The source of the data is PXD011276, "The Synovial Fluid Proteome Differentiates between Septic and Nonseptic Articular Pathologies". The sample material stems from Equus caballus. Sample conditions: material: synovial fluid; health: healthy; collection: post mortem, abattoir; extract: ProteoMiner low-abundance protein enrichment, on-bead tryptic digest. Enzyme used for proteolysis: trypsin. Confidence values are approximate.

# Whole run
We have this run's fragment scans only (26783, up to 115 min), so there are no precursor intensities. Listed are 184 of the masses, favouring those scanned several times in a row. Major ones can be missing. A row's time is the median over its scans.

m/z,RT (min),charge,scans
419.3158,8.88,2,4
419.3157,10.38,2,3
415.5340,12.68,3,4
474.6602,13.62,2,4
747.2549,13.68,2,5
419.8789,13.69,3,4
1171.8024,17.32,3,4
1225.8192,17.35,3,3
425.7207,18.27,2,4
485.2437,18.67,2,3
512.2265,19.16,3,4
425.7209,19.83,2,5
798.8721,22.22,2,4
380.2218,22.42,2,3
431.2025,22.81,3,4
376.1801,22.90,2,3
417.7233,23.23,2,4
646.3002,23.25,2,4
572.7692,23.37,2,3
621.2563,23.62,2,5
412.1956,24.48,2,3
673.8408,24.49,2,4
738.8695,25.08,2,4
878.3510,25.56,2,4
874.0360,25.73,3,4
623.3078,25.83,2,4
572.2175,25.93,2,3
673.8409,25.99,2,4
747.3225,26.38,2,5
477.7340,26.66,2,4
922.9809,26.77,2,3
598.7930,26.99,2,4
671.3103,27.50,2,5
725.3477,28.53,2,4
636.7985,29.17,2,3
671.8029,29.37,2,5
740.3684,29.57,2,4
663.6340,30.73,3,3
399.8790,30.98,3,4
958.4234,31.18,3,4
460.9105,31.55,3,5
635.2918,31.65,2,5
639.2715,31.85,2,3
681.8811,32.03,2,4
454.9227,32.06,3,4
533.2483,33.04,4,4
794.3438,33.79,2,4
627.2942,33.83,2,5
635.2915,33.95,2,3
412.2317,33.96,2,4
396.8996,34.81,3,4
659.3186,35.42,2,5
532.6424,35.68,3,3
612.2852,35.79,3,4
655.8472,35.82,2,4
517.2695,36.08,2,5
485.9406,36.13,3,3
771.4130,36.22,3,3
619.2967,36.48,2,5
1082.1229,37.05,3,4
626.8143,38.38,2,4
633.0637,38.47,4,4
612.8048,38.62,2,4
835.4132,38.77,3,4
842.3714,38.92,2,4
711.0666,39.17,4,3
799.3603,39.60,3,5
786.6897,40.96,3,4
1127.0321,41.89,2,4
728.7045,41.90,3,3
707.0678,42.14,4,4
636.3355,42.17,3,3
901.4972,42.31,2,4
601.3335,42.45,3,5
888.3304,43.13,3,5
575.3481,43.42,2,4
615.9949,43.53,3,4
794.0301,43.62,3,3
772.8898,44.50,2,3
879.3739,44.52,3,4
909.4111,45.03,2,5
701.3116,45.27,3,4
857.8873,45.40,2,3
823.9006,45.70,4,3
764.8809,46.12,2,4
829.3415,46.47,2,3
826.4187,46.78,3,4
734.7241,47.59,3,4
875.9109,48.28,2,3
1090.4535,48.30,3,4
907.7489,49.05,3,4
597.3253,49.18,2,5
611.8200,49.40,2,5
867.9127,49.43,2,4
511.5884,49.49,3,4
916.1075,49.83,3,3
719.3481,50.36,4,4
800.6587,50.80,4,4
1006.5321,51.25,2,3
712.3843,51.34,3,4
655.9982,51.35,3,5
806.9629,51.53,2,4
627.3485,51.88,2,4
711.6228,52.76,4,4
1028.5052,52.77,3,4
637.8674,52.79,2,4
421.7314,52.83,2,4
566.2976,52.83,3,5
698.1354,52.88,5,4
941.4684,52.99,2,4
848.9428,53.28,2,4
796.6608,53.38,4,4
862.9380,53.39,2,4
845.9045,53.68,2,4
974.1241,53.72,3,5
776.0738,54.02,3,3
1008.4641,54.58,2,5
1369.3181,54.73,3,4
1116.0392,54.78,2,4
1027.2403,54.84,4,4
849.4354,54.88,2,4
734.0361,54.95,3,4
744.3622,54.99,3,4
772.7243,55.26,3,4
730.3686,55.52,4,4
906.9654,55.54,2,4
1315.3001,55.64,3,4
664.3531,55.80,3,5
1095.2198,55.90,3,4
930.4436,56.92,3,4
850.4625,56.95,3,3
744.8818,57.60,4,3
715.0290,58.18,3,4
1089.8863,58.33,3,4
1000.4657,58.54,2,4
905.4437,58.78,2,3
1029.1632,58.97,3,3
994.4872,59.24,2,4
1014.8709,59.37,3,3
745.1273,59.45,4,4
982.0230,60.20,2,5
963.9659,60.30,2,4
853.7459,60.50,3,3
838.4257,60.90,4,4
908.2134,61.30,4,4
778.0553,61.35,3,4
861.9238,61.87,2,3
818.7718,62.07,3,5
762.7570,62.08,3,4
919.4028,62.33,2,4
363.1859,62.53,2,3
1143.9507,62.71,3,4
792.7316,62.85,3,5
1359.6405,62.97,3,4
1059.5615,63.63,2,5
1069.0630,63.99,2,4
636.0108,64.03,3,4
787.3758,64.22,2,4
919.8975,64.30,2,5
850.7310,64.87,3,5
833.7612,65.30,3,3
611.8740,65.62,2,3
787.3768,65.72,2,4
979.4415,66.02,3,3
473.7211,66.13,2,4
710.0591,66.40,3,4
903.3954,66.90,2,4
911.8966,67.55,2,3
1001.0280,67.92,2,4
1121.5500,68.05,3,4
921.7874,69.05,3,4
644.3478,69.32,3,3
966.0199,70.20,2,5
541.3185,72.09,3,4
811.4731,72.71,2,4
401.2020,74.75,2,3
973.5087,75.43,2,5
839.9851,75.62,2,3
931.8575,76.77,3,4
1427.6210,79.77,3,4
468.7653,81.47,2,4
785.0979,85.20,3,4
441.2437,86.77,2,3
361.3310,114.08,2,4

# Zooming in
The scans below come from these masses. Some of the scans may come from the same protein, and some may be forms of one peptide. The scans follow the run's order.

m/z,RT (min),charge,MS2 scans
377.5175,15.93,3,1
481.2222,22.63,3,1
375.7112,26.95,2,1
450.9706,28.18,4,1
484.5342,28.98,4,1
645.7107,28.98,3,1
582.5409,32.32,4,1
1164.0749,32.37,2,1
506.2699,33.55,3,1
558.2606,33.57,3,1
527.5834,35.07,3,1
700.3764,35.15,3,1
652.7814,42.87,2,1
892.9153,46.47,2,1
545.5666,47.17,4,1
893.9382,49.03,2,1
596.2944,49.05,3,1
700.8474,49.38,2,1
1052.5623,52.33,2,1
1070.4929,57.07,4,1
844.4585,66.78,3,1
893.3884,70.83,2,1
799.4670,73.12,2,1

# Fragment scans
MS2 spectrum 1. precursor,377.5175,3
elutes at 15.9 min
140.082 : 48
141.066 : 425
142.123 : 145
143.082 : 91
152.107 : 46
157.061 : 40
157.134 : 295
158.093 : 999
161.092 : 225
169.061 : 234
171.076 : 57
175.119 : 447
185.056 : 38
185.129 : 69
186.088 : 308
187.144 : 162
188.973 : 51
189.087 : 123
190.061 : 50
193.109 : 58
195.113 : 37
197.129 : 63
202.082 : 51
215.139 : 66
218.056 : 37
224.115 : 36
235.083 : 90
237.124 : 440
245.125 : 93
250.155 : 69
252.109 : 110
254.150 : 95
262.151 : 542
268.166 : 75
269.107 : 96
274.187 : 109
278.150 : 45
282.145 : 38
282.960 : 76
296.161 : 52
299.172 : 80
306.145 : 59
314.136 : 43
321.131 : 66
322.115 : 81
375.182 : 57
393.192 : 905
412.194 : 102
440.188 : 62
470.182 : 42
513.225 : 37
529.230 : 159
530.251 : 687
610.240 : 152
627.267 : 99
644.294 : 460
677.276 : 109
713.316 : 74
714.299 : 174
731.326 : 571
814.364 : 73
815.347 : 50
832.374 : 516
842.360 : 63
Likeliest peptide: NAITSNHMSR
Certainty: near certain, 99%
Source protein: Complement factor H (CFH, F6ZQ77)
Interpreted peaks: 157.13 = internal AI-CO; 158.09 = a2; 161.09 = internal TS-CO; 169.06 = b2-NH3; 171.08 = internal TS-H2O; 175.12 = y1; 185.13 = internal AI; 186.09 = b2; 187.14 = internal IT-CO; 189.09 = internal TS; 197.13 = internal IT-H2O; 202.08 = internal SN; 215.14 = internal IT; 224.12 = internal NH-CO; 245.13 = y2-NH3; 252.11 = internal NH; 262.15 = y2; 269.11 = internal HM; 282.15 = b3-NH3; 299.17 = b3; 314.14 = y5-NH3 2+; 375.18 = y3-H2O; 393.19 = y3; 440.19 = internal TSNH; 470.18 = internal SNHM; 513.23 = y4-NH3; 530.25 = y4; 627.27 = y5-NH3; 644.29 = y5; 713.32 = y6-H2O; 714.30 = y6-NH3; 731.33 = y6; 814.36 = y7-H2O; 815.35 = y7-NH3; 832.37 = y7

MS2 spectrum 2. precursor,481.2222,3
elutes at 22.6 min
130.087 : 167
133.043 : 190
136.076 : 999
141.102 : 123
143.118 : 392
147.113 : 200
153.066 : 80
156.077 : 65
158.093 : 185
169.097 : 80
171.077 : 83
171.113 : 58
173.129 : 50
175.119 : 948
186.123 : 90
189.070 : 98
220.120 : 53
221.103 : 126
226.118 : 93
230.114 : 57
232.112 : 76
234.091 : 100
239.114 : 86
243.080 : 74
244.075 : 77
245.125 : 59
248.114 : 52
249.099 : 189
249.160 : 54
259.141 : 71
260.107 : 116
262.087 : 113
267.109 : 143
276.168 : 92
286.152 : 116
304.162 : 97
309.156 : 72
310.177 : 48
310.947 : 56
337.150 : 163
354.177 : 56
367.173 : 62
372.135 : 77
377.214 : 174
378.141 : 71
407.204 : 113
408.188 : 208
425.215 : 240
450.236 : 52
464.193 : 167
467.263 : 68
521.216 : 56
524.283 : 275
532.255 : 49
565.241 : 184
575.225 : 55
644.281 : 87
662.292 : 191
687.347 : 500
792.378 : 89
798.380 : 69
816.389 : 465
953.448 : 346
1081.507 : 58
Likeliest peptide: VC(cam)TQHEYFTTR
Certainty: near certain, 99%
Source protein: Alpha-2-macroglobulin (A2M, F6RI47)
Interpreted peaks: 133.04 = immonium C(cam); 136.08 = immonium Y; 158.09 = y1-NH3; 175.12 = y1; 230.11 = internal TQ; 232.11 = a2; 234.09 = internal C(cam)T-CO; 239.11 = internal HE-CO; 244.08 = internal C(cam)T-H2O; 249.10 = internal HE-H2O; 259.14 = y2-NH3; 260.11 = b2; 262.09 = internal C(cam)T; 267.11 = internal HE; 276.17 = y2; 367.17 = internal TQH; 377.21 = y3; 524.28 = y4; 532.26 = y8-H2O 2+; 687.35 = y5; 798.38 = y6-H2O; 816.39 = y6; 953.45 = y7; 1081.51 = y8

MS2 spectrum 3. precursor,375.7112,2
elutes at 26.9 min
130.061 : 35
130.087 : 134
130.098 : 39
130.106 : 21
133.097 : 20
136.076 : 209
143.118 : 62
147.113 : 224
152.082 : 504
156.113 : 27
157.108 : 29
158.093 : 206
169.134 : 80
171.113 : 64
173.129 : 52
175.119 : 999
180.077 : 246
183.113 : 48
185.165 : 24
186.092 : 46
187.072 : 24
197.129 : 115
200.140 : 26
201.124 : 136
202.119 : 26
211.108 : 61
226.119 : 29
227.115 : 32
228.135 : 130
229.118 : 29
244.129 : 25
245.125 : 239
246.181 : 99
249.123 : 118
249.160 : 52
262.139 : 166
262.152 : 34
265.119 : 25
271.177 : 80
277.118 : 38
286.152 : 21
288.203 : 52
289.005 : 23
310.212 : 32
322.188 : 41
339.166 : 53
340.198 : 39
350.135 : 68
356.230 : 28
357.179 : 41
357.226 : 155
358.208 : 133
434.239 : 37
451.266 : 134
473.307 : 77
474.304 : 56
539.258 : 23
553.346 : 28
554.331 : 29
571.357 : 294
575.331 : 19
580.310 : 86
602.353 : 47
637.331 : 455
Likeliest peptide: LGGAPQ(-nh3)PK
Certainty: toss-up, 40%
Lower-ranked matches: something else (toss-up, 60%)
Source protein: Aspartyl aminopeptidase (DNPEP, F6WT76), if the peptide is right
Interpreted peaks: 130.09 = y1-NH3; 143.12 = a2; 147.11 = y1; 171.11 = b2; 200.14 = a3; 228.14 = b3; 434.24 = y4-H2O; 580.31 = y6; 637.33 = y7

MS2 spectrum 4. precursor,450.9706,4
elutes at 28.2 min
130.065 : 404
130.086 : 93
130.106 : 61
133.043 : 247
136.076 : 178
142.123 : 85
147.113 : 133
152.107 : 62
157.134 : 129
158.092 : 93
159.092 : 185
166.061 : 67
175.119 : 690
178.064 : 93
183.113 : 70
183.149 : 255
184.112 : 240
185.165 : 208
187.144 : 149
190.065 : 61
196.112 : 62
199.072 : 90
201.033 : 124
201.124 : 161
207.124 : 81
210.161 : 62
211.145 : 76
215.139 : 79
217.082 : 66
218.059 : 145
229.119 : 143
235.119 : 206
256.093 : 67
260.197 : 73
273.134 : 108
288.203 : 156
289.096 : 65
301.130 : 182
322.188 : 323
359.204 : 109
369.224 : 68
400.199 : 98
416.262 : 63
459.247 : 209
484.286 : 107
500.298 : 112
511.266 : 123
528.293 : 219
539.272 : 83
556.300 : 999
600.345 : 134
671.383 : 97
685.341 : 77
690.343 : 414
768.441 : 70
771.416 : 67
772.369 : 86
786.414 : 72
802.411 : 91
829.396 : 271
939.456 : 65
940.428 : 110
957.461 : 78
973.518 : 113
Likeliest peptide: KVNWVGC(cam)QGSEPHFR
Certainty: near certain, 99%
Source protein: Sulfhydryl oxidase (QSOX1, A0A9L0RP87)
Interpreted peaks: 133.04 = immonium C(cam); 158.09 = y1-NH3; 159.09 = immonium W; 175.12 = y1; 190.07 = internal GC(cam)-CO; 199.07 = internal SE-H2O; 207.12 = internal PH-CO; 210.16 = b2-H2O; 211.15 = b2-NH3; 217.08 = internal SE; 218.06 = internal GC(cam); 229.12 = y5 3+; 235.12 = internal PH; 273.13 = internal NW-CO; 289.10 = internal C(cam)Q; 301.13 = internal NW; 322.19 = y2; 400.20 = internal VNW; 459.25 = y3; 500.30 = a4; 511.27 = b4-NH3; 528.29 = b4; 539.27 = y4-NH3; 556.30 = y4; 685.34 = y5; 772.37 = y6; 829.40 = y7; 940.43 = y8-NH3; 957.46 = y8

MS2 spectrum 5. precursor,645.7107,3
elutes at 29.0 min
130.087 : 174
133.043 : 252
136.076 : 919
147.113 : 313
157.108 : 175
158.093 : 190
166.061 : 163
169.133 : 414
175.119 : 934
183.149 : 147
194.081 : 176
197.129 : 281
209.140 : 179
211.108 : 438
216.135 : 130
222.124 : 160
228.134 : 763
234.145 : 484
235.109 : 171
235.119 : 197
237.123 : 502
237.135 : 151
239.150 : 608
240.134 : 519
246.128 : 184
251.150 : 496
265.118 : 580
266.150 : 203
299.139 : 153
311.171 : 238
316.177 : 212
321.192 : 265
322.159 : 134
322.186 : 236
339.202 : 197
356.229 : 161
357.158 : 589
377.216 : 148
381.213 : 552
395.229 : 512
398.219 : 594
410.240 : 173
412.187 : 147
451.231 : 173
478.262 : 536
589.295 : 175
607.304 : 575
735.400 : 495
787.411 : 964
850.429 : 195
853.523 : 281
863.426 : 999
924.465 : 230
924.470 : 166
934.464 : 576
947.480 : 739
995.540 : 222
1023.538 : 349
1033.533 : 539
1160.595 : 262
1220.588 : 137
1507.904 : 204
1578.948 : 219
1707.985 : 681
Likeliest peptide: VQEASAQVLRPGVSLRPK
Certainty: very likely, 90%
Source protein: Alpha-1-B glycoprotein (A1BG, F6VJR6)
Interpreted peaks: 130.09 = y1-NH3; 147.11 = y1; 211.11 = b2-NH3; 228.13 = b2; 853.52 = y8; 1507.90 = y14; 1578.95 = y15; 1707.99 = y16
Likely interfering peptide: RPIAFSDHVHPVC(cam)LPDKETTTR (4+), giving 175.12 = y1; 377.22 = y3; 478.26 = y4; 607.30 = y5; 735.40 = y6; 787.41 = b7; 850.43 = y7; 924.47 = b8; 947.48 = y8; 1023.54 = b9; 1160.60 = b10; 1220.59 = y10

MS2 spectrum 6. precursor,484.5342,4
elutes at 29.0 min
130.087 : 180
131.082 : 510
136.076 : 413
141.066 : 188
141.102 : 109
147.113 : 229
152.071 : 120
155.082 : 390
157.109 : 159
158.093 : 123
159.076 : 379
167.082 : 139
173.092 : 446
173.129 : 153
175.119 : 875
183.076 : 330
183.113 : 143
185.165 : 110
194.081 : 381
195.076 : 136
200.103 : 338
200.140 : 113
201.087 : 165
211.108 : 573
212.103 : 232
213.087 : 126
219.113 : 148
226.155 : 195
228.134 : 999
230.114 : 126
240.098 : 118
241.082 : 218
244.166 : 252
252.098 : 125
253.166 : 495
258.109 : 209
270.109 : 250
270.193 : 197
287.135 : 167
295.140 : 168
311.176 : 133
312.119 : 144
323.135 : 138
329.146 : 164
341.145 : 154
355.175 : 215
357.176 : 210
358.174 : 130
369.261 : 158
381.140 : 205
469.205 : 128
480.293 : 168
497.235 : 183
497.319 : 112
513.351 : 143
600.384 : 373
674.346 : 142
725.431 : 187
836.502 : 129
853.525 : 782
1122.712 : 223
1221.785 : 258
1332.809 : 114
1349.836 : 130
Same neutral mass as scan 5, in a different charge state and at about the same time. Shared peaks include scan 5's b2, y1 and y8.
Likeliest peptide: VQEASAQVLRPGVSLRPK
Certainty: near certain, 99%
Source protein: Alpha-1-B glycoprotein (A1BG, F6VJR6)
Interpreted peaks: 130.09 = y1-NH3; 147.11 = y1; 200.14 = a2; 211.11 = b2-NH3; 212.10 = internal ASA-H2O; 226.16 = y2-H2O; 228.13 = b2; 230.11 = internal ASA; 244.17 = y2; 287.14 = internal SAQ; 329.15 = internal QEA; 357.18 = b3; 358.17 = internal ASAQ; 369.26 = internal VLR; 497.24 = b5-H2O; 497.32 = internal QVLR; 513.35 = y4; 600.38 = y5; 836.50 = y8-NH3; 853.53 = y8; 1122.71 = y10; 1221.79 = y11; 1332.81 = y12-NH3; 1349.84 = y12

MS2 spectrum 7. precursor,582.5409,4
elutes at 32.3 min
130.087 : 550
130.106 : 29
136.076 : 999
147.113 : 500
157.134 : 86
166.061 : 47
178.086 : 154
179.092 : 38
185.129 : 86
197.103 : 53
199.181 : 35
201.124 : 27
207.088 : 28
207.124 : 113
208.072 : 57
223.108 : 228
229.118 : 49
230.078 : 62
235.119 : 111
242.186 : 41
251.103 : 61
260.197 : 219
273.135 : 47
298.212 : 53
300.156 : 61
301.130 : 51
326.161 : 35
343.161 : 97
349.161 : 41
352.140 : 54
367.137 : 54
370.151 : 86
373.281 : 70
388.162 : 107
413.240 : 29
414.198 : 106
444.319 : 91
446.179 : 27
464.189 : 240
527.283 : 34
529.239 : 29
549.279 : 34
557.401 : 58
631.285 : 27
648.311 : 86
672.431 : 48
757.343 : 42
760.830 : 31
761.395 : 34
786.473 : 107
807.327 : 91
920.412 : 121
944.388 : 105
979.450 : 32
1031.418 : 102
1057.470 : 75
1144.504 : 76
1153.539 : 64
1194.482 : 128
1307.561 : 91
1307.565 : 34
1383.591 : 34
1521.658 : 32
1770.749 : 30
Likeliest peptide: YSHYNERDEIPHNDIALLK
Certainty: near certain, 99%
Source protein: Factor VII-activating protease (HABP2, A0A5F5PJC3)
Interpreted peaks: 130.09 = y1-NH3; 136.08 = immonium Y; 147.11 = y1; 157.13 = internal IA-CO; 185.13 = internal IA; 201.12 = internal DI-CO; 207.12 = internal PH-CO; 223.11 = a2; 229.12 = internal DI; 230.08 = internal ND; 235.12 = internal PH; 242.19 = y2-H2O; 251.10 = b2; 260.20 = y2; 273.14 = internal HY-CO; 298.21 = internal IAL; 300.16 = internal DIA; 301.13 = internal HY; 343.16 = internal NDI; 349.16 = internal PHN; 367.14 = internal HND; 370.15 = b3-H2O; 373.28 = y3; 388.16 = b3; 413.24 = internal DIAL; 414.20 = internal NDIA; 444.32 = y4; 464.19 = internal PHND; 557.40 = y5; 648.31 = internal PHNDIA; 672.43 = y6; 786.47 = y7; 1194.48 = b9; 1307.57 = b10; 1770.75 = b14

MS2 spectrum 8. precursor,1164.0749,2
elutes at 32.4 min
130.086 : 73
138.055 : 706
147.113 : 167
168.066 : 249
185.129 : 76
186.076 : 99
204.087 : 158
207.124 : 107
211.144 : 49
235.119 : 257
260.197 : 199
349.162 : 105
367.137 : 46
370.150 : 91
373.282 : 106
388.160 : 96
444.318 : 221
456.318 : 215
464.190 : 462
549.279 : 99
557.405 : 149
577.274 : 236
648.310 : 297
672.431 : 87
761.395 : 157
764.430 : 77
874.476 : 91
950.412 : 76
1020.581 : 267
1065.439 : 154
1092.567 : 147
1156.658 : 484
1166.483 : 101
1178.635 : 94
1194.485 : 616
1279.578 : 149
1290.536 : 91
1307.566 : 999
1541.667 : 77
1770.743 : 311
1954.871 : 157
Same neutral mass as scan 7, at another charge and at about the same time. The peaks in common include that scan's b10, b14, y1, y2, y3, y4, y5 and y6.
Likeliest peptide: YSHYNERDEIPHNDIALLK
Certainty: near certain, 99%
Source protein: Factor VII-activating protease (HABP2, A0A5F5PJC3)
Interpreted peaks: 130.09 = y1-NH3; 147.11 = y1; 185.13 = internal IA; 207.12 = internal PH-CO; 211.14 = internal IP; 235.12 = internal PH; 260.20 = y2; 349.16 = internal PHN; 367.14 = internal HND; 370.15 = b3-H2O; 373.28 = y3; 388.16 = b3; 444.32 = y4; 464.19 = internal PHND; 557.41 = y5; 577.27 = internal PHNDI; 648.31 = internal PHNDIA; 672.43 = y6; 950.41 = b7; 1020.58 = y9; 1065.44 = b8; 1166.48 = a9; 1194.49 = b9; 1279.58 = a10; 1290.54 = b10-NH3; 1307.57 = b10; 1541.67 = b12; 1770.74 = b14; 1954.87 = b16

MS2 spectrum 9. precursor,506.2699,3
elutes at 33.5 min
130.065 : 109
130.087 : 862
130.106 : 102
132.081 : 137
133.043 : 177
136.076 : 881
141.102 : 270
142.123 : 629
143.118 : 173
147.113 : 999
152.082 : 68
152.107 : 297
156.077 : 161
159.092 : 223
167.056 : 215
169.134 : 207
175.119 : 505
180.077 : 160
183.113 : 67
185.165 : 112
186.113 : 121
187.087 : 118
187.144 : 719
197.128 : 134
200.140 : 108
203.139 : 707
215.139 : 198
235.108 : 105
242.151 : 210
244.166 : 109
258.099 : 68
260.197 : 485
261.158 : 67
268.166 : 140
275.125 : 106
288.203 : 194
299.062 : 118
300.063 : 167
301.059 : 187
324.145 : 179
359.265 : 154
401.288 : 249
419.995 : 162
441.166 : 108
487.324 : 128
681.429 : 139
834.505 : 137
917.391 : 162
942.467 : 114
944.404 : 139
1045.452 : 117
Likeliest peptide: LTC(cam)GNHSFIQVIK
Certainty: near certain, 99%
Source protein: Myeloid cell nuclear differentiation antigen (MNDA, A0A9L0S3Z2)
Interpreted peaks: 130.09 = y1-NH3; 133.04 = immonium C(cam); 147.11 = y1; 187.14 = a2; 197.13 = b2-H2O; 215.14 = b2; 244.17 = y4 2+; 260.20 = y2; 359.27 = y3; 487.32 = y4; 834.51 = y7; 917.39 = b8

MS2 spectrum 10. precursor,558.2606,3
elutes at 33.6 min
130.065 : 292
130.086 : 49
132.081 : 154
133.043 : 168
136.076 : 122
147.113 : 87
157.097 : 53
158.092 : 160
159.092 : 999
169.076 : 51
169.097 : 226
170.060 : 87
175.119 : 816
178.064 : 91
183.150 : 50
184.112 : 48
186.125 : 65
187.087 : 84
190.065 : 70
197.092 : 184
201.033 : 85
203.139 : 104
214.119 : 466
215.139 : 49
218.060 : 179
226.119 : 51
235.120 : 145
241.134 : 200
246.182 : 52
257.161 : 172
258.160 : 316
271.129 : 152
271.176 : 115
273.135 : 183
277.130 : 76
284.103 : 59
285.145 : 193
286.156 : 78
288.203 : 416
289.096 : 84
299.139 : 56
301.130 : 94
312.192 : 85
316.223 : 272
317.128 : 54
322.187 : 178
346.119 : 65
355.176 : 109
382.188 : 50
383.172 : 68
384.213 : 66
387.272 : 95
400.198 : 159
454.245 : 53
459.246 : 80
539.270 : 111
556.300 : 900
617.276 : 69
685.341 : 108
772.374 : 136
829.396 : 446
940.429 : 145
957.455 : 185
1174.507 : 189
Relative to scan 4, this peptide measures about 128.09 Da lighter. Shared peaks include scan 4's y1, y2, y3, y4, y5, y6, y7 and y8. Moved by the same mass: scan 4's b4 to 400.20 (b3 here).
Likeliest peptide: VNWVGC(cam)QGSEPHFR
Certainty: near certain, 99%
Source protein: Sulfhydryl oxidase (QSOX1, A0A9L0RP87)
Interpreted peaks: 133.04 = immonium C(cam); 157.10 = internal VG; 158.09 = y1-NH3; 159.09 = immonium W; 175.12 = y1; 186.13 = a2; 190.07 = internal GC(cam)-CO; 197.09 = b2-NH3; 214.12 = b2; 218.06 = internal GC(cam); 235.12 = internal PH; 258.16 = internal WV-CO; 273.14 = internal NW-CO; 286.16 = internal WV; 289.10 = internal C(cam)Q; 301.13 = internal NW; 317.13 = internal VGC(cam); 322.19 = y2; 346.12 = internal GC(cam)Q; 382.19 = b3-H2O; 383.17 = b3-NH3; 400.20 = b3; 459.25 = y3; 556.30 = y4; 685.34 = y5; 772.37 = y6; 829.40 = y7; 940.43 = y8-NH3; 957.46 = y8; 1174.51 = y10

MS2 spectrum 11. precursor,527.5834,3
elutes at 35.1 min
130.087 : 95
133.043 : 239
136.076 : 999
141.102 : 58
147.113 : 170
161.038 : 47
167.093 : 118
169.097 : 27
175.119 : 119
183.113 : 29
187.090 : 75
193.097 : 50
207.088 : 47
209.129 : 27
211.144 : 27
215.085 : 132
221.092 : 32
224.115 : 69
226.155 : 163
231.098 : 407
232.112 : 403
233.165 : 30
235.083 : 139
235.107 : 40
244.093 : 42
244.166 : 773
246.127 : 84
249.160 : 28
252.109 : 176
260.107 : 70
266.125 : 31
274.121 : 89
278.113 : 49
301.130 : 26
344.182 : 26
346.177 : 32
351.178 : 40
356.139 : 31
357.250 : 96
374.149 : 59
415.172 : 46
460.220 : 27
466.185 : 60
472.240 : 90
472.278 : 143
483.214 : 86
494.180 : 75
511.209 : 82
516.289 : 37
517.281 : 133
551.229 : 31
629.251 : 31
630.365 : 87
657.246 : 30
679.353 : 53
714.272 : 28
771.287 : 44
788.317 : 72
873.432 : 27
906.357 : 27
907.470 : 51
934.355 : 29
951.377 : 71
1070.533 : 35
Likeliest peptide: C(cam)VNHYGGYLC(cam)LPK
Certainty: near certain, 99%
Source protein: EGF-containing fibulin-like extracellular matrix protein 1 (EFEMP1, F6PVG3)
Interpreted peaks: 130.09 = y1-NH3; 133.04 = a1; 136.08 = immonium Y; 147.11 = y1; 193.10 = internal YG-CO; 211.14 = internal LP; 221.09 = internal YG; 224.12 = internal NH-CO; 226.16 = y2-H2O; 232.11 = a2; 244.17 = y2; 246.13 = internal LC(cam)-CO; 252.11 = internal NH; 260.11 = b2; 274.12 = internal LC(cam); 278.11 = internal YGG; 301.13 = internal HY; 351.18 = internal VNH; 356.14 = b3-H2O; 357.25 = y3; 374.15 = b3; 415.17 = internal NHY; 483.21 = a4; 494.18 = b4-NH3; 511.21 = b4; 517.28 = y4; 630.37 = y5; 657.25 = b5-NH3; 714.27 = b6-NH3; 771.29 = b7-NH3; 788.32 = b7; 907.47 = y8; 934.36 = b8-NH3; 951.38 = b8; 1070.53 = y9

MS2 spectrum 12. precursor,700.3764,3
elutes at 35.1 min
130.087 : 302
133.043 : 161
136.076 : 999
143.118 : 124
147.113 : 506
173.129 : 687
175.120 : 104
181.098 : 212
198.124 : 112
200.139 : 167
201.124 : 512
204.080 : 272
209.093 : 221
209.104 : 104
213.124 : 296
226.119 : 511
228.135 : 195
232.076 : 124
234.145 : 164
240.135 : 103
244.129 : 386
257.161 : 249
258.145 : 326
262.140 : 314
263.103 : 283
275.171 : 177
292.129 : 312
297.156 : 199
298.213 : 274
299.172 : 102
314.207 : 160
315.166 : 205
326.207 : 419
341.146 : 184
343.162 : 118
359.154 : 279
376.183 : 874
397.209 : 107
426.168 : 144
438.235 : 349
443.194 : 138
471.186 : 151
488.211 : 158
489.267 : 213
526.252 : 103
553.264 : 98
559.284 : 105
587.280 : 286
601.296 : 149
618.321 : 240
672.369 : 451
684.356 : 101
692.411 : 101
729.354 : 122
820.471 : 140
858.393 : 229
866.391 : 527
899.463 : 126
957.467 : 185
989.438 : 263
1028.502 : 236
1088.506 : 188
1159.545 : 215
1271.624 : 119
Likeliest peptide: SLLAHGLQLTAKPQDEYSK
Certainty: near certain, 99%
Source protein: Myeloid cell nuclear differentiation antigen (MNDA, A0A9L0S3Z2)
Interpreted peaks: 130.09 = y1-NH3; 136.08 = immonium Y; 147.11 = y1; 173.13 = a2; 201.12 = b2; 234.15 = y2; 298.21 = internal LLA; 299.17 = internal GLQ; 314.21 = b3; 341.15 = internal PQD; 397.21 = y3; 526.25 = y4; 692.41 = b7; 820.47 = b8; 866.39 = y7

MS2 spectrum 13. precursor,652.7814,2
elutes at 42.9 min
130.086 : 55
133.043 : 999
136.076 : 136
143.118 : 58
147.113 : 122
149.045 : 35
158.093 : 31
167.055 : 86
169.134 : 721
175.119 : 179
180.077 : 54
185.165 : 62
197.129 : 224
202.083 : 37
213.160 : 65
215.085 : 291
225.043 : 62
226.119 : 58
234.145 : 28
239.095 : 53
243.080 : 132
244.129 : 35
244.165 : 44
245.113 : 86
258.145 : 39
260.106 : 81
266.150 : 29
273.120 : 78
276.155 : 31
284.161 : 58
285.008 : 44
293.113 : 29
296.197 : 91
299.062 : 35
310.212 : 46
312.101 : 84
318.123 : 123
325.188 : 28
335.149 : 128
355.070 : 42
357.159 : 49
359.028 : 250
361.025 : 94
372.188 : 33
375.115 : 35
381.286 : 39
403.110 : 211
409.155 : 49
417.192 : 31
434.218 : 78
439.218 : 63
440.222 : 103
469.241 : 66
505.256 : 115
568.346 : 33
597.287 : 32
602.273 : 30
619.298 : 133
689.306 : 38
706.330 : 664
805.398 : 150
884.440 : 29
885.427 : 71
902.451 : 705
Likeliest peptide: no reliable match

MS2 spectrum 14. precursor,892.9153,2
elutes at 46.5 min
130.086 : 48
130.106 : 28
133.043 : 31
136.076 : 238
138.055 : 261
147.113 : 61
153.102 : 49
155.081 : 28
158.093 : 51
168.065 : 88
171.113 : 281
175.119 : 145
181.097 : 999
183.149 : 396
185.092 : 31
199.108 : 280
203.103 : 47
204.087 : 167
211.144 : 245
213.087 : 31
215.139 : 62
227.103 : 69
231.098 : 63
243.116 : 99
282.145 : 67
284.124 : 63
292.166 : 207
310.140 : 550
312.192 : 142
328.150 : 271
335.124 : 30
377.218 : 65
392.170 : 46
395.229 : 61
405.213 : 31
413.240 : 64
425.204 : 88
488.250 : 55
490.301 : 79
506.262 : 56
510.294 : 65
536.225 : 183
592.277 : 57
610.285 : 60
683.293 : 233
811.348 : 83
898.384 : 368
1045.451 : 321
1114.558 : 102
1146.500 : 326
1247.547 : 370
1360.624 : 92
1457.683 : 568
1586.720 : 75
Likeliest peptide: PTEPLTTFSQFGSC(cam)GR
Certainty: near certain, 99%
Source protein: Factor VII-activating protease (HABP2, A0A5F5PJC3)
Interpreted peaks: 133.04 = immonium C(cam); 158.09 = y1-NH3; 171.11 = a2; 175.12 = y1; 181.10 = b2-H2O; 183.15 = internal PL-CO; 185.09 = internal TT-H2O; 199.11 = b2; 203.10 = internal TT; 211.14 = internal PL; 213.09 = internal TE-H2O; 215.14 = internal LT; 227.10 = internal EP; 231.10 = internal TE; 310.14 = b3-H2O; 312.19 = internal PLT; 328.15 = b3; 392.17 = y3; 413.24 = internal PLTT; 425.20 = b4; 536.23 = y5; 683.29 = y6; 811.35 = y7; 898.38 = y8; 1045.45 = y9; 1146.50 = y10; 1247.55 = y11; 1360.62 = y12; 1457.68 = y13; 1586.72 = y14

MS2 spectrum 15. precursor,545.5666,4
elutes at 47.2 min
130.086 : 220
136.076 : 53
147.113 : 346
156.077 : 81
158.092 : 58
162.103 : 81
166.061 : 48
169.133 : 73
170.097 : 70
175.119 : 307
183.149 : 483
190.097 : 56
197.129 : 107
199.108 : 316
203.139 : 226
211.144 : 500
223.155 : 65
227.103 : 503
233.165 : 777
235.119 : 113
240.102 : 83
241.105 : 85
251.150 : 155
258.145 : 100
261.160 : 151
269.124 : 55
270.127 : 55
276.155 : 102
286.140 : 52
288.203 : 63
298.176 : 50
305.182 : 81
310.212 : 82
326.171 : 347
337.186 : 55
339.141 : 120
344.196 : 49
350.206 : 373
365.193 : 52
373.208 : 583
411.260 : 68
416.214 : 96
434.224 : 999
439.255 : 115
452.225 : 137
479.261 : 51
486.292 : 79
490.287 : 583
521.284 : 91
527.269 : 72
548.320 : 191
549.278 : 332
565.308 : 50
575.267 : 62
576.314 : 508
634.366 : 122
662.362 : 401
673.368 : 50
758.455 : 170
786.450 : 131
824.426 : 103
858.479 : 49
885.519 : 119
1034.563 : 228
Likeliest peptide: IFPEVIHPLVPLSNHIPEK
Certainty: very likely, 90%
Source protein: Syndecan (SDC4, A0A9L0RVY5)
Interpreted peaks: 130.09 = y1-NH3; 147.11 = y1; 233.17 = a2; 258.15 = y2-H2O; 261.16 = b2; 276.16 = y2; 298.18 = internal PLS; 310.21 = internal PLV; 326.17 = internal PEV; 339.14 = internal SNH; 365.19 = internal NHI; 373.21 = y3; 439.26 = internal PEVI; 452.23 = internal LSNH; 479.26 = internal EVIH; 486.29 = y4; 549.28 = internal PLSNH; 576.31 = internal PEVIH; 662.36 = internal PLSNHI; 673.37 = internal PEVIHP; 824.43 = y7; 1034.56 = y9

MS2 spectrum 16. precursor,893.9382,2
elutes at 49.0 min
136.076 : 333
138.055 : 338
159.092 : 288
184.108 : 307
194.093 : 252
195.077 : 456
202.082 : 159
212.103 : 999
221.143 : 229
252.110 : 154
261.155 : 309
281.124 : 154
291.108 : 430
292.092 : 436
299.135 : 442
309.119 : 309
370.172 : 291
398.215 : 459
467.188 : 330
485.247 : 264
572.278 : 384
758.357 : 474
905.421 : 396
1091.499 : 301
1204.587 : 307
Likeliest peptide: NPNSAVLWFWSSHNK
Certainty: near certain, 99%
Source protein: Sulfhydryl oxidase (QSOX1, A0A9L0RP87)
Interpreted peaks: 159.09 = immonium W; 184.11 = a2; 194.09 = b2-H2O; 195.08 = b2-NH3; 202.08 = internal NS; 212.10 = b2; 252.11 = internal HN; 261.16 = y2; 281.12 = internal PNS-H2O; 299.14 = internal PNS; 309.12 = b3-NH3; 370.17 = internal PNSA; 398.22 = y3; 467.19 = b5-NH3; 485.25 = y4; 572.28 = y5; 758.36 = y6; 905.42 = y7; 1091.50 = y8; 1204.59 = y9

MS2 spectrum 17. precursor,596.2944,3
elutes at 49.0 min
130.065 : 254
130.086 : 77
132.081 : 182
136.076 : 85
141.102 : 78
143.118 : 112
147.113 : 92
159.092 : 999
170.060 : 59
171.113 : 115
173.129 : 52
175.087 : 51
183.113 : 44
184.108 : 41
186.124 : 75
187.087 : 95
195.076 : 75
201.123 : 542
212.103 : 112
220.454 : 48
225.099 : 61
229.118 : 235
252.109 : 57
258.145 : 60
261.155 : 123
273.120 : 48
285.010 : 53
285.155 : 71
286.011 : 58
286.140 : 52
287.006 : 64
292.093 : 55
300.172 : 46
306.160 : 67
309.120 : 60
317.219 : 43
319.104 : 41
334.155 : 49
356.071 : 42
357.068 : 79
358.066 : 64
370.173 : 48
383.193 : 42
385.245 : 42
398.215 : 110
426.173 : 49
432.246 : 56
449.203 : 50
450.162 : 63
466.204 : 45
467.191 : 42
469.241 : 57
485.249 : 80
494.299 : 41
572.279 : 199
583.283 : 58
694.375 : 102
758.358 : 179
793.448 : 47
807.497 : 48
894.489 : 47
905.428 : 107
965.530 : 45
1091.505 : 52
Same neutral mass as scan 16, in a different charge state and at about the same time. The peaks in common include that scan's b2, y2, y3, y4, y5, y6, y7 and y8.
Likeliest peptide: NPNSAVLWFWSSHNK
Certainty: near certain, 99%
Source protein: Sulfhydryl oxidase (QSOX1, A0A9L0RP87)
Interpreted peaks: 130.09 = y1-NH3; 147.11 = y1; 159.09 = immonium W; 184.11 = a2; 195.08 = b2-NH3; 212.10 = b2; 258.15 = internal SAV; 261.16 = y2; 273.12 = internal NSA; 309.12 = b3-NH3; 370.17 = internal PNSA; 398.22 = y3; 426.17 = internal SSHN; 466.20 = b5-H2O; 467.19 = b5-NH3; 469.24 = internal PNSAV; 485.25 = y4; 572.28 = y5; 583.28 = b6; 758.36 = y6; 905.43 = y7; 1091.51 = y8

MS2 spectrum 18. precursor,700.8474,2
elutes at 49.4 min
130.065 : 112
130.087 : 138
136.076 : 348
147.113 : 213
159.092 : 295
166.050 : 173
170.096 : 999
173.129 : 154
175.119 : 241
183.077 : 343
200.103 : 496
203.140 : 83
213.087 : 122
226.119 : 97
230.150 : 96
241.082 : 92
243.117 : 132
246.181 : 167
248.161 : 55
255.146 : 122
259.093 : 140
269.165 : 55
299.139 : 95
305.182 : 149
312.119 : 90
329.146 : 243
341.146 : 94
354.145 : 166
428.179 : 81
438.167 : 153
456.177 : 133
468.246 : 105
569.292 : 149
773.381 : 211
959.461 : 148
Likeliest peptide: AQELWGFTYGTK
Certainty: near certain, 99%
Source protein: Transcobalamin-2 (TCN2, A0A9L0TR27)
Interpreted peaks: 130.09 = y1-NH3; 136.08 = immonium Y; 147.11 = y1; 159.09 = immonium W; 183.08 = b2-NH3; 200.10 = b2; 230.15 = y2-H2O; 248.16 = y2; 305.18 = y3; 312.12 = b3-NH3; 329.15 = b3; 468.25 = y4; 569.29 = y5; 773.38 = y7; 959.46 = y8

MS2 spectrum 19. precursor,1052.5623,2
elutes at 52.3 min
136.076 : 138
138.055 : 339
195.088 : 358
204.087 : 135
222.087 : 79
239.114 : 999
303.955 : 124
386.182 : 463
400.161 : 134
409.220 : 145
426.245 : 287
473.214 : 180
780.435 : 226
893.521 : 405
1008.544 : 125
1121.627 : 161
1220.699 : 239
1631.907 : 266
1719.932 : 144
Likeliest peptide: THFSPSNIVLDLPSAVPGPR
Certainty: very likely, 90%
Source protein: Sulfhydryl oxidase (QSOX1, A0A9L0RP87)
Interpreted peaks: 239.11 = b2; 386.18 = b3; 409.22 = y4-NH3; 426.25 = y4; 473.21 = b4; 780.44 = y8; 893.52 = y9; 1008.54 = y10; 1121.63 = y11; 1220.70 = y12; 1631.91 = y16

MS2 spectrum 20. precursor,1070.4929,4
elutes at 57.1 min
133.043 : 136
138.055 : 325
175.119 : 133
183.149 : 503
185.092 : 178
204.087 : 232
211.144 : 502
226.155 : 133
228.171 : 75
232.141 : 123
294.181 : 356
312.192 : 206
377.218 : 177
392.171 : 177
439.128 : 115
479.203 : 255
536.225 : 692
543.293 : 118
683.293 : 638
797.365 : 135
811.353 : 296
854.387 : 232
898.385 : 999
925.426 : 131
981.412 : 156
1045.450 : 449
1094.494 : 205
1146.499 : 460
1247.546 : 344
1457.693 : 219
Relative to scan 14, this peptide measures about 2494.13 Da heavier. The peaks in common include scan 14's y5, y6, y7, y8, y9, y10, y11 and y13.
Likeliest peptide: VKWEYC(cam)DISAC(cam)SALDVAGPKEDPTEPLTTFSQFGSC(cam)GR
Certainty: very likely, 90%
Source protein: Factor VII-activating protease (HABP2, A0A5F5PJC3)
Interpreted peaks: 133.04 = immonium C(cam); 175.12 = y1; 211.14 = b2-NH3; 226.16 = internal PK; 228.17 = b2; 232.14 = y2; 294.18 = internal PLT-H2O; 312.19 = internal PLT; 392.17 = y3; 439.13 = internal YC(cam)D; 479.20 = y4; 536.23 = y5; 543.29 = b4; 683.29 = y6; 811.35 = y7; 898.39 = y8; 981.41 = b7; 1045.45 = y9; 1094.49 = b8; 1146.50 = y10; 1247.55 = y11; 1457.69 = y13

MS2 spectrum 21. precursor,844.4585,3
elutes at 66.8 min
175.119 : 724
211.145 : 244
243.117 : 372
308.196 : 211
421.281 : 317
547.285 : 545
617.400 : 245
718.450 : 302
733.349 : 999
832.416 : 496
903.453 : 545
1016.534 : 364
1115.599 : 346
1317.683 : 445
Likeliest peptide: LPPLPVTPGMEGAGVVIAVGEGVTDR
Certainty: near certain, 99%
Source protein: Synaptic vesicle membrane protein VAT-1 homolog (VAT1, F6XC16)
Interpreted peaks: 175.12 = y1; 211.15 = b2; 308.20 = b3; 421.28 = b4; 547.29 = y5; 617.40 = b6; 718.45 = b7; 733.35 = y7; 832.42 = y8; 903.45 = y9; 1016.53 = y10; 1115.60 = y11; 1317.68 = b14

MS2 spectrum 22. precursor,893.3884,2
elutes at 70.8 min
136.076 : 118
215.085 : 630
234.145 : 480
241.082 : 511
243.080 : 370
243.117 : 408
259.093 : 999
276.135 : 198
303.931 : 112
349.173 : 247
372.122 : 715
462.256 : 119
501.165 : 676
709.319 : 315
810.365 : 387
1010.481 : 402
Likeliest peptide: C(pyrocam)VEEFQSLTSC(cam)LDSK
Certainty: likely, 75%
Lower-ranked matches: something else (long shot, 25%)
Source protein: Apolipoprotein M (APOM, A0A9L0SLS8), if the peptide is right
Interpreted peaks: 215.09 = a2; 234.15 = y2; 241.08 = internal EE-H2O; 243.08 = b2; 259.09 = internal EE; 276.14 = internal FQ; 349.17 = y3; 372.12 = b3; 462.26 = y4; 501.17 = b4; 709.32 = y6; 810.37 = y7; 1010.48 = y9

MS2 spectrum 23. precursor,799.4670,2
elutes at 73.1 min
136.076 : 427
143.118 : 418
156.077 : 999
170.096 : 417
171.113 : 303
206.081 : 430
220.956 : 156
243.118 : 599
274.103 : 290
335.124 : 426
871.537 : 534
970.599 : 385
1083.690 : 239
Likeliest peptide: AVSADALVSALQLLAR
Certainty: very likely, 90%
Source protein: Timeless circadian regulator (APOF, F7B504)
Interpreted peaks: 143.12 = a2; 171.11 = b2; 274.10 = internal SAD; 871.54 = y8; 970.60 = y9; 1083.69 = y10

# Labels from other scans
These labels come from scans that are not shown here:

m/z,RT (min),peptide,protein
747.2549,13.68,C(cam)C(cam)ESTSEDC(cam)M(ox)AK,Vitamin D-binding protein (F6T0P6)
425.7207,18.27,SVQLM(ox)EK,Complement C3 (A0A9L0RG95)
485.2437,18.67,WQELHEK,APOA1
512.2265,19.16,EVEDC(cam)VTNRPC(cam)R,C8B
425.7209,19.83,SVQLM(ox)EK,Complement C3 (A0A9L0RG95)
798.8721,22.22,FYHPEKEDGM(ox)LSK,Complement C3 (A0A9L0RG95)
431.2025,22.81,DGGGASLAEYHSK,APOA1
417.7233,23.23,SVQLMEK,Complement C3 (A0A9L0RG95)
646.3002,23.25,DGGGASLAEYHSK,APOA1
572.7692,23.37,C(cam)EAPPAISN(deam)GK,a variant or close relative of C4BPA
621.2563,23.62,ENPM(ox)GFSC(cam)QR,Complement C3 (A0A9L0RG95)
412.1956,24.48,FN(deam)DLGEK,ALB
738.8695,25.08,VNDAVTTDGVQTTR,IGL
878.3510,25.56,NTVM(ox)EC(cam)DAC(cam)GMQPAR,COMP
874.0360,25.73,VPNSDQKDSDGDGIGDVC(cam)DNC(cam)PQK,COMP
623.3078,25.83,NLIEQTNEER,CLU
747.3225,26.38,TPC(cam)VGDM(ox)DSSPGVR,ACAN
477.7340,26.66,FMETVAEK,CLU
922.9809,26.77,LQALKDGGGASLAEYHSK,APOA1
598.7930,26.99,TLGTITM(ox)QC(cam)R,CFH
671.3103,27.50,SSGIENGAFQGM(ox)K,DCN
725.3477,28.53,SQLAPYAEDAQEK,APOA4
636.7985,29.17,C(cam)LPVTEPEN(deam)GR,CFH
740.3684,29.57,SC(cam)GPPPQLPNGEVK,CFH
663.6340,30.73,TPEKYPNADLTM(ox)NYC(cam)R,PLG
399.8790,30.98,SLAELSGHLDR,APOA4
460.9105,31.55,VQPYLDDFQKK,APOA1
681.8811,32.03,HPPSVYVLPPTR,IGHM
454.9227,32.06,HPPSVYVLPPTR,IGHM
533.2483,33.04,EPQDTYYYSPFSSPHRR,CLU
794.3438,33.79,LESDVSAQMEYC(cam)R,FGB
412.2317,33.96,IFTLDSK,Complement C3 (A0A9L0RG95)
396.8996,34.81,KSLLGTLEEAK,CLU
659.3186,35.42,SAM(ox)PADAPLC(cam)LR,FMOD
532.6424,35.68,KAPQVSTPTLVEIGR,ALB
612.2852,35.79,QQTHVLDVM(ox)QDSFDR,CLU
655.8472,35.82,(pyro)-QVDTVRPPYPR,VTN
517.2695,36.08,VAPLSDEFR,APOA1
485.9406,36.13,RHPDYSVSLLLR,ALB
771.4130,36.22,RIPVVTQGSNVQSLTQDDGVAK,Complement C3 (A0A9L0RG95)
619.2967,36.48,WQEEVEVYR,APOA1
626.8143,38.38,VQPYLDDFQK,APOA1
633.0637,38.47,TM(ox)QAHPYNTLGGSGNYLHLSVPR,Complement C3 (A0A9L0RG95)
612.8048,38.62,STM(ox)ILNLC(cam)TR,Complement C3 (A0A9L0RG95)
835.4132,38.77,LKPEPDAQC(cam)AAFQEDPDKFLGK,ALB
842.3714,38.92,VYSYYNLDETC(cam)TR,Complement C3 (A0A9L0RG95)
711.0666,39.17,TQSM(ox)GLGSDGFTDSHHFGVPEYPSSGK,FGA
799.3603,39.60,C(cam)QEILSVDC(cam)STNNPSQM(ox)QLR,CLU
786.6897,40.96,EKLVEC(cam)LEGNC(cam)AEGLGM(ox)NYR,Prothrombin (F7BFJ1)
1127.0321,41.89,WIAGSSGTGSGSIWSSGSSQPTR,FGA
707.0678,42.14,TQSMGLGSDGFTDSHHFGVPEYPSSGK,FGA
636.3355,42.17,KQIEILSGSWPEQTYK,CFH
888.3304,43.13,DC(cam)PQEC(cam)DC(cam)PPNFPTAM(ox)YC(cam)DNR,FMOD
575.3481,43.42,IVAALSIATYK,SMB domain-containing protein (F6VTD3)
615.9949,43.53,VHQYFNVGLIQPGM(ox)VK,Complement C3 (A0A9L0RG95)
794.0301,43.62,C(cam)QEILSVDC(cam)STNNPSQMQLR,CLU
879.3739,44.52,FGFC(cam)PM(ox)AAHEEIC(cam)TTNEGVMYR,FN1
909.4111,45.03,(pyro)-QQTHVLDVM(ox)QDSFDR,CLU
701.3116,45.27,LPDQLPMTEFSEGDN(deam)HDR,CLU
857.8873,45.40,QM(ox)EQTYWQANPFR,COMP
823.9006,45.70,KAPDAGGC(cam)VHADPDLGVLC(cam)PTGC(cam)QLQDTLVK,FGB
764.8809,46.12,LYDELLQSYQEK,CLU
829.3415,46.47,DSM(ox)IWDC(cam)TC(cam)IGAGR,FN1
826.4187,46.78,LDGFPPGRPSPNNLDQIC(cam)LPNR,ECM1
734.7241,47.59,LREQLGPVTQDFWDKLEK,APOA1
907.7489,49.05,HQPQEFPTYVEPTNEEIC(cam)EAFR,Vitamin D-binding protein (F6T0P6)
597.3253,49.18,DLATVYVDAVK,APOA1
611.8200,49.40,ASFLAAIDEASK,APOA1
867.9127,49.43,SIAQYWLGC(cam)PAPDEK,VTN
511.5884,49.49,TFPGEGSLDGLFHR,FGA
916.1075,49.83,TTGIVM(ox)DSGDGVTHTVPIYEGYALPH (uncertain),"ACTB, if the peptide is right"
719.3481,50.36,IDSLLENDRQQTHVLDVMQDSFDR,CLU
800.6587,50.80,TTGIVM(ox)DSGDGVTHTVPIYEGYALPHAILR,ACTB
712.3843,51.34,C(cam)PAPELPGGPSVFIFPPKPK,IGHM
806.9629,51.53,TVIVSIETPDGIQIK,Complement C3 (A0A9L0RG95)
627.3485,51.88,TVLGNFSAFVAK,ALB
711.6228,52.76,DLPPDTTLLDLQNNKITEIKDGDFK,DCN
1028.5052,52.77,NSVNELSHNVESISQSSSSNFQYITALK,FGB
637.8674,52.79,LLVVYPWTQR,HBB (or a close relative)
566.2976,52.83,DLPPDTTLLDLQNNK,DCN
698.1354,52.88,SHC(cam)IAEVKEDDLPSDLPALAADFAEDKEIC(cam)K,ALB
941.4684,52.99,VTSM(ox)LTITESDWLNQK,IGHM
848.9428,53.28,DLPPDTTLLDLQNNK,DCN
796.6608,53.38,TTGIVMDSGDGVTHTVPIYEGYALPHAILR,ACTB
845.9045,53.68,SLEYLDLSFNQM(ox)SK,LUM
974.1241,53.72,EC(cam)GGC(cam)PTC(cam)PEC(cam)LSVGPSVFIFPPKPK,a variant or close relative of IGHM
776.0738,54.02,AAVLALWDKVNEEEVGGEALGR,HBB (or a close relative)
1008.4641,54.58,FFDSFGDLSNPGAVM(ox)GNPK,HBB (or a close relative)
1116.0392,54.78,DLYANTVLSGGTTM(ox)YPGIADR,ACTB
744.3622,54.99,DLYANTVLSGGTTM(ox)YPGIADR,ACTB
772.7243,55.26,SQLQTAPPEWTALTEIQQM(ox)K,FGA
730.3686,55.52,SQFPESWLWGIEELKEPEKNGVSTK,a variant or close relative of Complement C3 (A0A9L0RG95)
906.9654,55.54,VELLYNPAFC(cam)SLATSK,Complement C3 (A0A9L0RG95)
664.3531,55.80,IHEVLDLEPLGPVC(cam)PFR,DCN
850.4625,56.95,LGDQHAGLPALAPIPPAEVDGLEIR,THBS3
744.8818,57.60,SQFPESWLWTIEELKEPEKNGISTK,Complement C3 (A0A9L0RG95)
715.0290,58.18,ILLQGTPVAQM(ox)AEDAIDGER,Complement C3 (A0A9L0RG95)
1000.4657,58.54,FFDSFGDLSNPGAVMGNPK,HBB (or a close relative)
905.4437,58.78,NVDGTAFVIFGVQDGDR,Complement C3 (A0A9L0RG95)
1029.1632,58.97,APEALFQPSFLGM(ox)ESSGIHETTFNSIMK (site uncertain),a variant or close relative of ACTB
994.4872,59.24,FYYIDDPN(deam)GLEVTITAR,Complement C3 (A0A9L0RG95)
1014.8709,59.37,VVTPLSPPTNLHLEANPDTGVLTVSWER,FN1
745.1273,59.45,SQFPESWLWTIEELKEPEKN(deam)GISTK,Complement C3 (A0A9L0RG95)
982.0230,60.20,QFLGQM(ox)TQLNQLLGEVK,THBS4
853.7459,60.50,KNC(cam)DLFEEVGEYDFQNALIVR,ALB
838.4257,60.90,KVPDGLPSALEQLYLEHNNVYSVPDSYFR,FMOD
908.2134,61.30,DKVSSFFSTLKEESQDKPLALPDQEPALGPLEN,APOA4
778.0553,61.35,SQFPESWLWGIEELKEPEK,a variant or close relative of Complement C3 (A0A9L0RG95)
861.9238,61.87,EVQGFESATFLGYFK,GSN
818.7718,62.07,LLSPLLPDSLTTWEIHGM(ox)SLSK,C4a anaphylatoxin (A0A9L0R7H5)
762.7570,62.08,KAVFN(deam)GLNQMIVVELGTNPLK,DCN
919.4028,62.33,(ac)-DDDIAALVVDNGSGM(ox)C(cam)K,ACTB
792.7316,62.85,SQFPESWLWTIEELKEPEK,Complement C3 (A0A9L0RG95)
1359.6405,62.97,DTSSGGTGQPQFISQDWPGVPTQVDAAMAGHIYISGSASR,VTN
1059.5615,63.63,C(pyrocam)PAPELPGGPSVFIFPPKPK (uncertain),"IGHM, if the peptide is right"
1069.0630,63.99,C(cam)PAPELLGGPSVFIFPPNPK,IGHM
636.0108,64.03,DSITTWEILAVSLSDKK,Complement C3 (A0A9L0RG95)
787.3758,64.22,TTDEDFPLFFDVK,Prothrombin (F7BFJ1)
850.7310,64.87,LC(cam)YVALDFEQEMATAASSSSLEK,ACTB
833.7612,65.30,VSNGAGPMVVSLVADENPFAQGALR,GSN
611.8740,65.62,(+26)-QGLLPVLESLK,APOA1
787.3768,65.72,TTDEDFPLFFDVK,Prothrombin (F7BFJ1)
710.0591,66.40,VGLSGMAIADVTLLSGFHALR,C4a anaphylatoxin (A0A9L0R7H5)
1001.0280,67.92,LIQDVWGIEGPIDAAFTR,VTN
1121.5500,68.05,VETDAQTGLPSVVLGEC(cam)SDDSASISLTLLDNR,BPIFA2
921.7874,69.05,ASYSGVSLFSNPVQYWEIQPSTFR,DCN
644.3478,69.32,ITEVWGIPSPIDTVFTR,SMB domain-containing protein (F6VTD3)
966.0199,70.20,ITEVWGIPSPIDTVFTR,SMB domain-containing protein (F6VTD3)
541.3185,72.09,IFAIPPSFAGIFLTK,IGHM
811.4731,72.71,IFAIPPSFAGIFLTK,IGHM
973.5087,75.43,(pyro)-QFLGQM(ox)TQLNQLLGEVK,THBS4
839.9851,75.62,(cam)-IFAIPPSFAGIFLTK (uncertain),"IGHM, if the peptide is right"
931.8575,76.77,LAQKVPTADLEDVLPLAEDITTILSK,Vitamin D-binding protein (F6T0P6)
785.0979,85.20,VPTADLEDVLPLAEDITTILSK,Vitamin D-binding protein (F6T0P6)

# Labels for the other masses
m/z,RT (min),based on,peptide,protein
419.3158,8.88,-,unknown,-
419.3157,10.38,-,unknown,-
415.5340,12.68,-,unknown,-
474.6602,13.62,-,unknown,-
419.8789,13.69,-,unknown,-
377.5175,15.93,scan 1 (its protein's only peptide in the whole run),NAITSNHMSR,CFH (rests on one peptide)
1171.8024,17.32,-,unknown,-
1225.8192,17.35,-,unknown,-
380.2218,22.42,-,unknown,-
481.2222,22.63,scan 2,VC(cam)TQHEYFTTR,A2M
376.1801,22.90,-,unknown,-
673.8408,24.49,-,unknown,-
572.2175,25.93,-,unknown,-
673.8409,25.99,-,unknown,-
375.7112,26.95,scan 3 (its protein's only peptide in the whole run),LGGAPQ(-nh3)PK (only a guess),"DNPEP, if the peptide is right (rests on one peptide)"
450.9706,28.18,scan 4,KVNWVGC(cam)QGSEPHFR,QSOX1
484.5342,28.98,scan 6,VQEASAQVLRPGVSLRPK,A1BG
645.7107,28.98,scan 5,VQEASAQVLRPGVSLRPK,A1BG
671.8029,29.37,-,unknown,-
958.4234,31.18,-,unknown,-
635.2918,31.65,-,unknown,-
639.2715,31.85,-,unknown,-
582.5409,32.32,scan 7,YSHYNERDEIPHNDIALLK,HABP2
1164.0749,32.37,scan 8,YSHYNERDEIPHNDIALLK,HABP2
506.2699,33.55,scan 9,LTC(cam)GNHSFIQVIK,MNDA
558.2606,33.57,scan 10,VNWVGC(cam)QGSEPHFR,QSOX1
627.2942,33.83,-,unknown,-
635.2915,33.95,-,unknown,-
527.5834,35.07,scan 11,C(cam)VNHYGGYLC(cam)LPK,EFEMP1
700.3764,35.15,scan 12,SLLAHGLQLTAKPQDEYSK,MNDA
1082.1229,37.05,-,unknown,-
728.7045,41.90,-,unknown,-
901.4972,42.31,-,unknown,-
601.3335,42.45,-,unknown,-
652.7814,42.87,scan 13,unknown,-
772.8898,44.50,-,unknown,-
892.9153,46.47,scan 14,PTEPLTTFSQFGSC(cam)GR,HABP2
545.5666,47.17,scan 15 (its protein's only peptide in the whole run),IFPEVIHPLVPLSNHIPEK,SDC4 (rests on one peptide)
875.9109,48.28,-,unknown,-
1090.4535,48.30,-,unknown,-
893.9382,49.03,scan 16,NPNSAVLWFWSSHNK,QSOX1
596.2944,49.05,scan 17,NPNSAVLWFWSSHNK,QSOX1
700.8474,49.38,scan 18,AQELWGFTYGTK,TCN2
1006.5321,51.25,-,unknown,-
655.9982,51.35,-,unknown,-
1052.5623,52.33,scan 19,THFSPSNIVLDLPSAVPGPR,QSOX1
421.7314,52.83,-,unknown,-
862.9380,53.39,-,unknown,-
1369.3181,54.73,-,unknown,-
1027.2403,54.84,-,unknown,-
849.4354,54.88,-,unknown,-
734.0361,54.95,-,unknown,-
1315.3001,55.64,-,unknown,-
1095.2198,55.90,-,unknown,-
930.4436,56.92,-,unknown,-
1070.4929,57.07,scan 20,VKWEYC(cam)DISAC(cam)SALDVAGPKEDPTEPLTTFSQFGSC(cam)GR,HABP2
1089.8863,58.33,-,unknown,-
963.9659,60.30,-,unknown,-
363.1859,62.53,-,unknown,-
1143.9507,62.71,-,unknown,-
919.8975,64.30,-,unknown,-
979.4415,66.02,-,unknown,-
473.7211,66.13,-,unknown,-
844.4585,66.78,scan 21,LPPLPVTPGMEGAGVVIAVGEGVTDR,VAT1
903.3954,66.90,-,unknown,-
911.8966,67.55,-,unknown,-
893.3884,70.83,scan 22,C(pyrocam)VEEFQSLTSC(cam)LDSK (uncertain),"APOM, if the peptide is right"
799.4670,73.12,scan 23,AVSADALVSALQLLAR,APOF
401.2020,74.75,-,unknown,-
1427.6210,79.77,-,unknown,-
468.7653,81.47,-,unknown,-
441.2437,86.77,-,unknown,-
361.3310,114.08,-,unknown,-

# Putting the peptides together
- Scans 4, 10, 16, 17 and 19: 4 peptides of Sulfhydryl oxidase (QSOX1, A0A9L0RP87). These scans cover residues 345-359, 427-441 and 491-510 of its 711 residues.
- Scans 7, 8, 14 and 20: 3 peptides of Factor VII-activating protease (HABP2, A0A5F5PJC3). These scans cover residues 225-262 and 357-375 of its 519 residues.
- Scans 9 and 12: 2 peptides of Myeloid cell nuclear differentiation antigen (MNDA, A0A9L0S3Z2). These scans cover residues 27-45 and 385-397 of its 419 residues.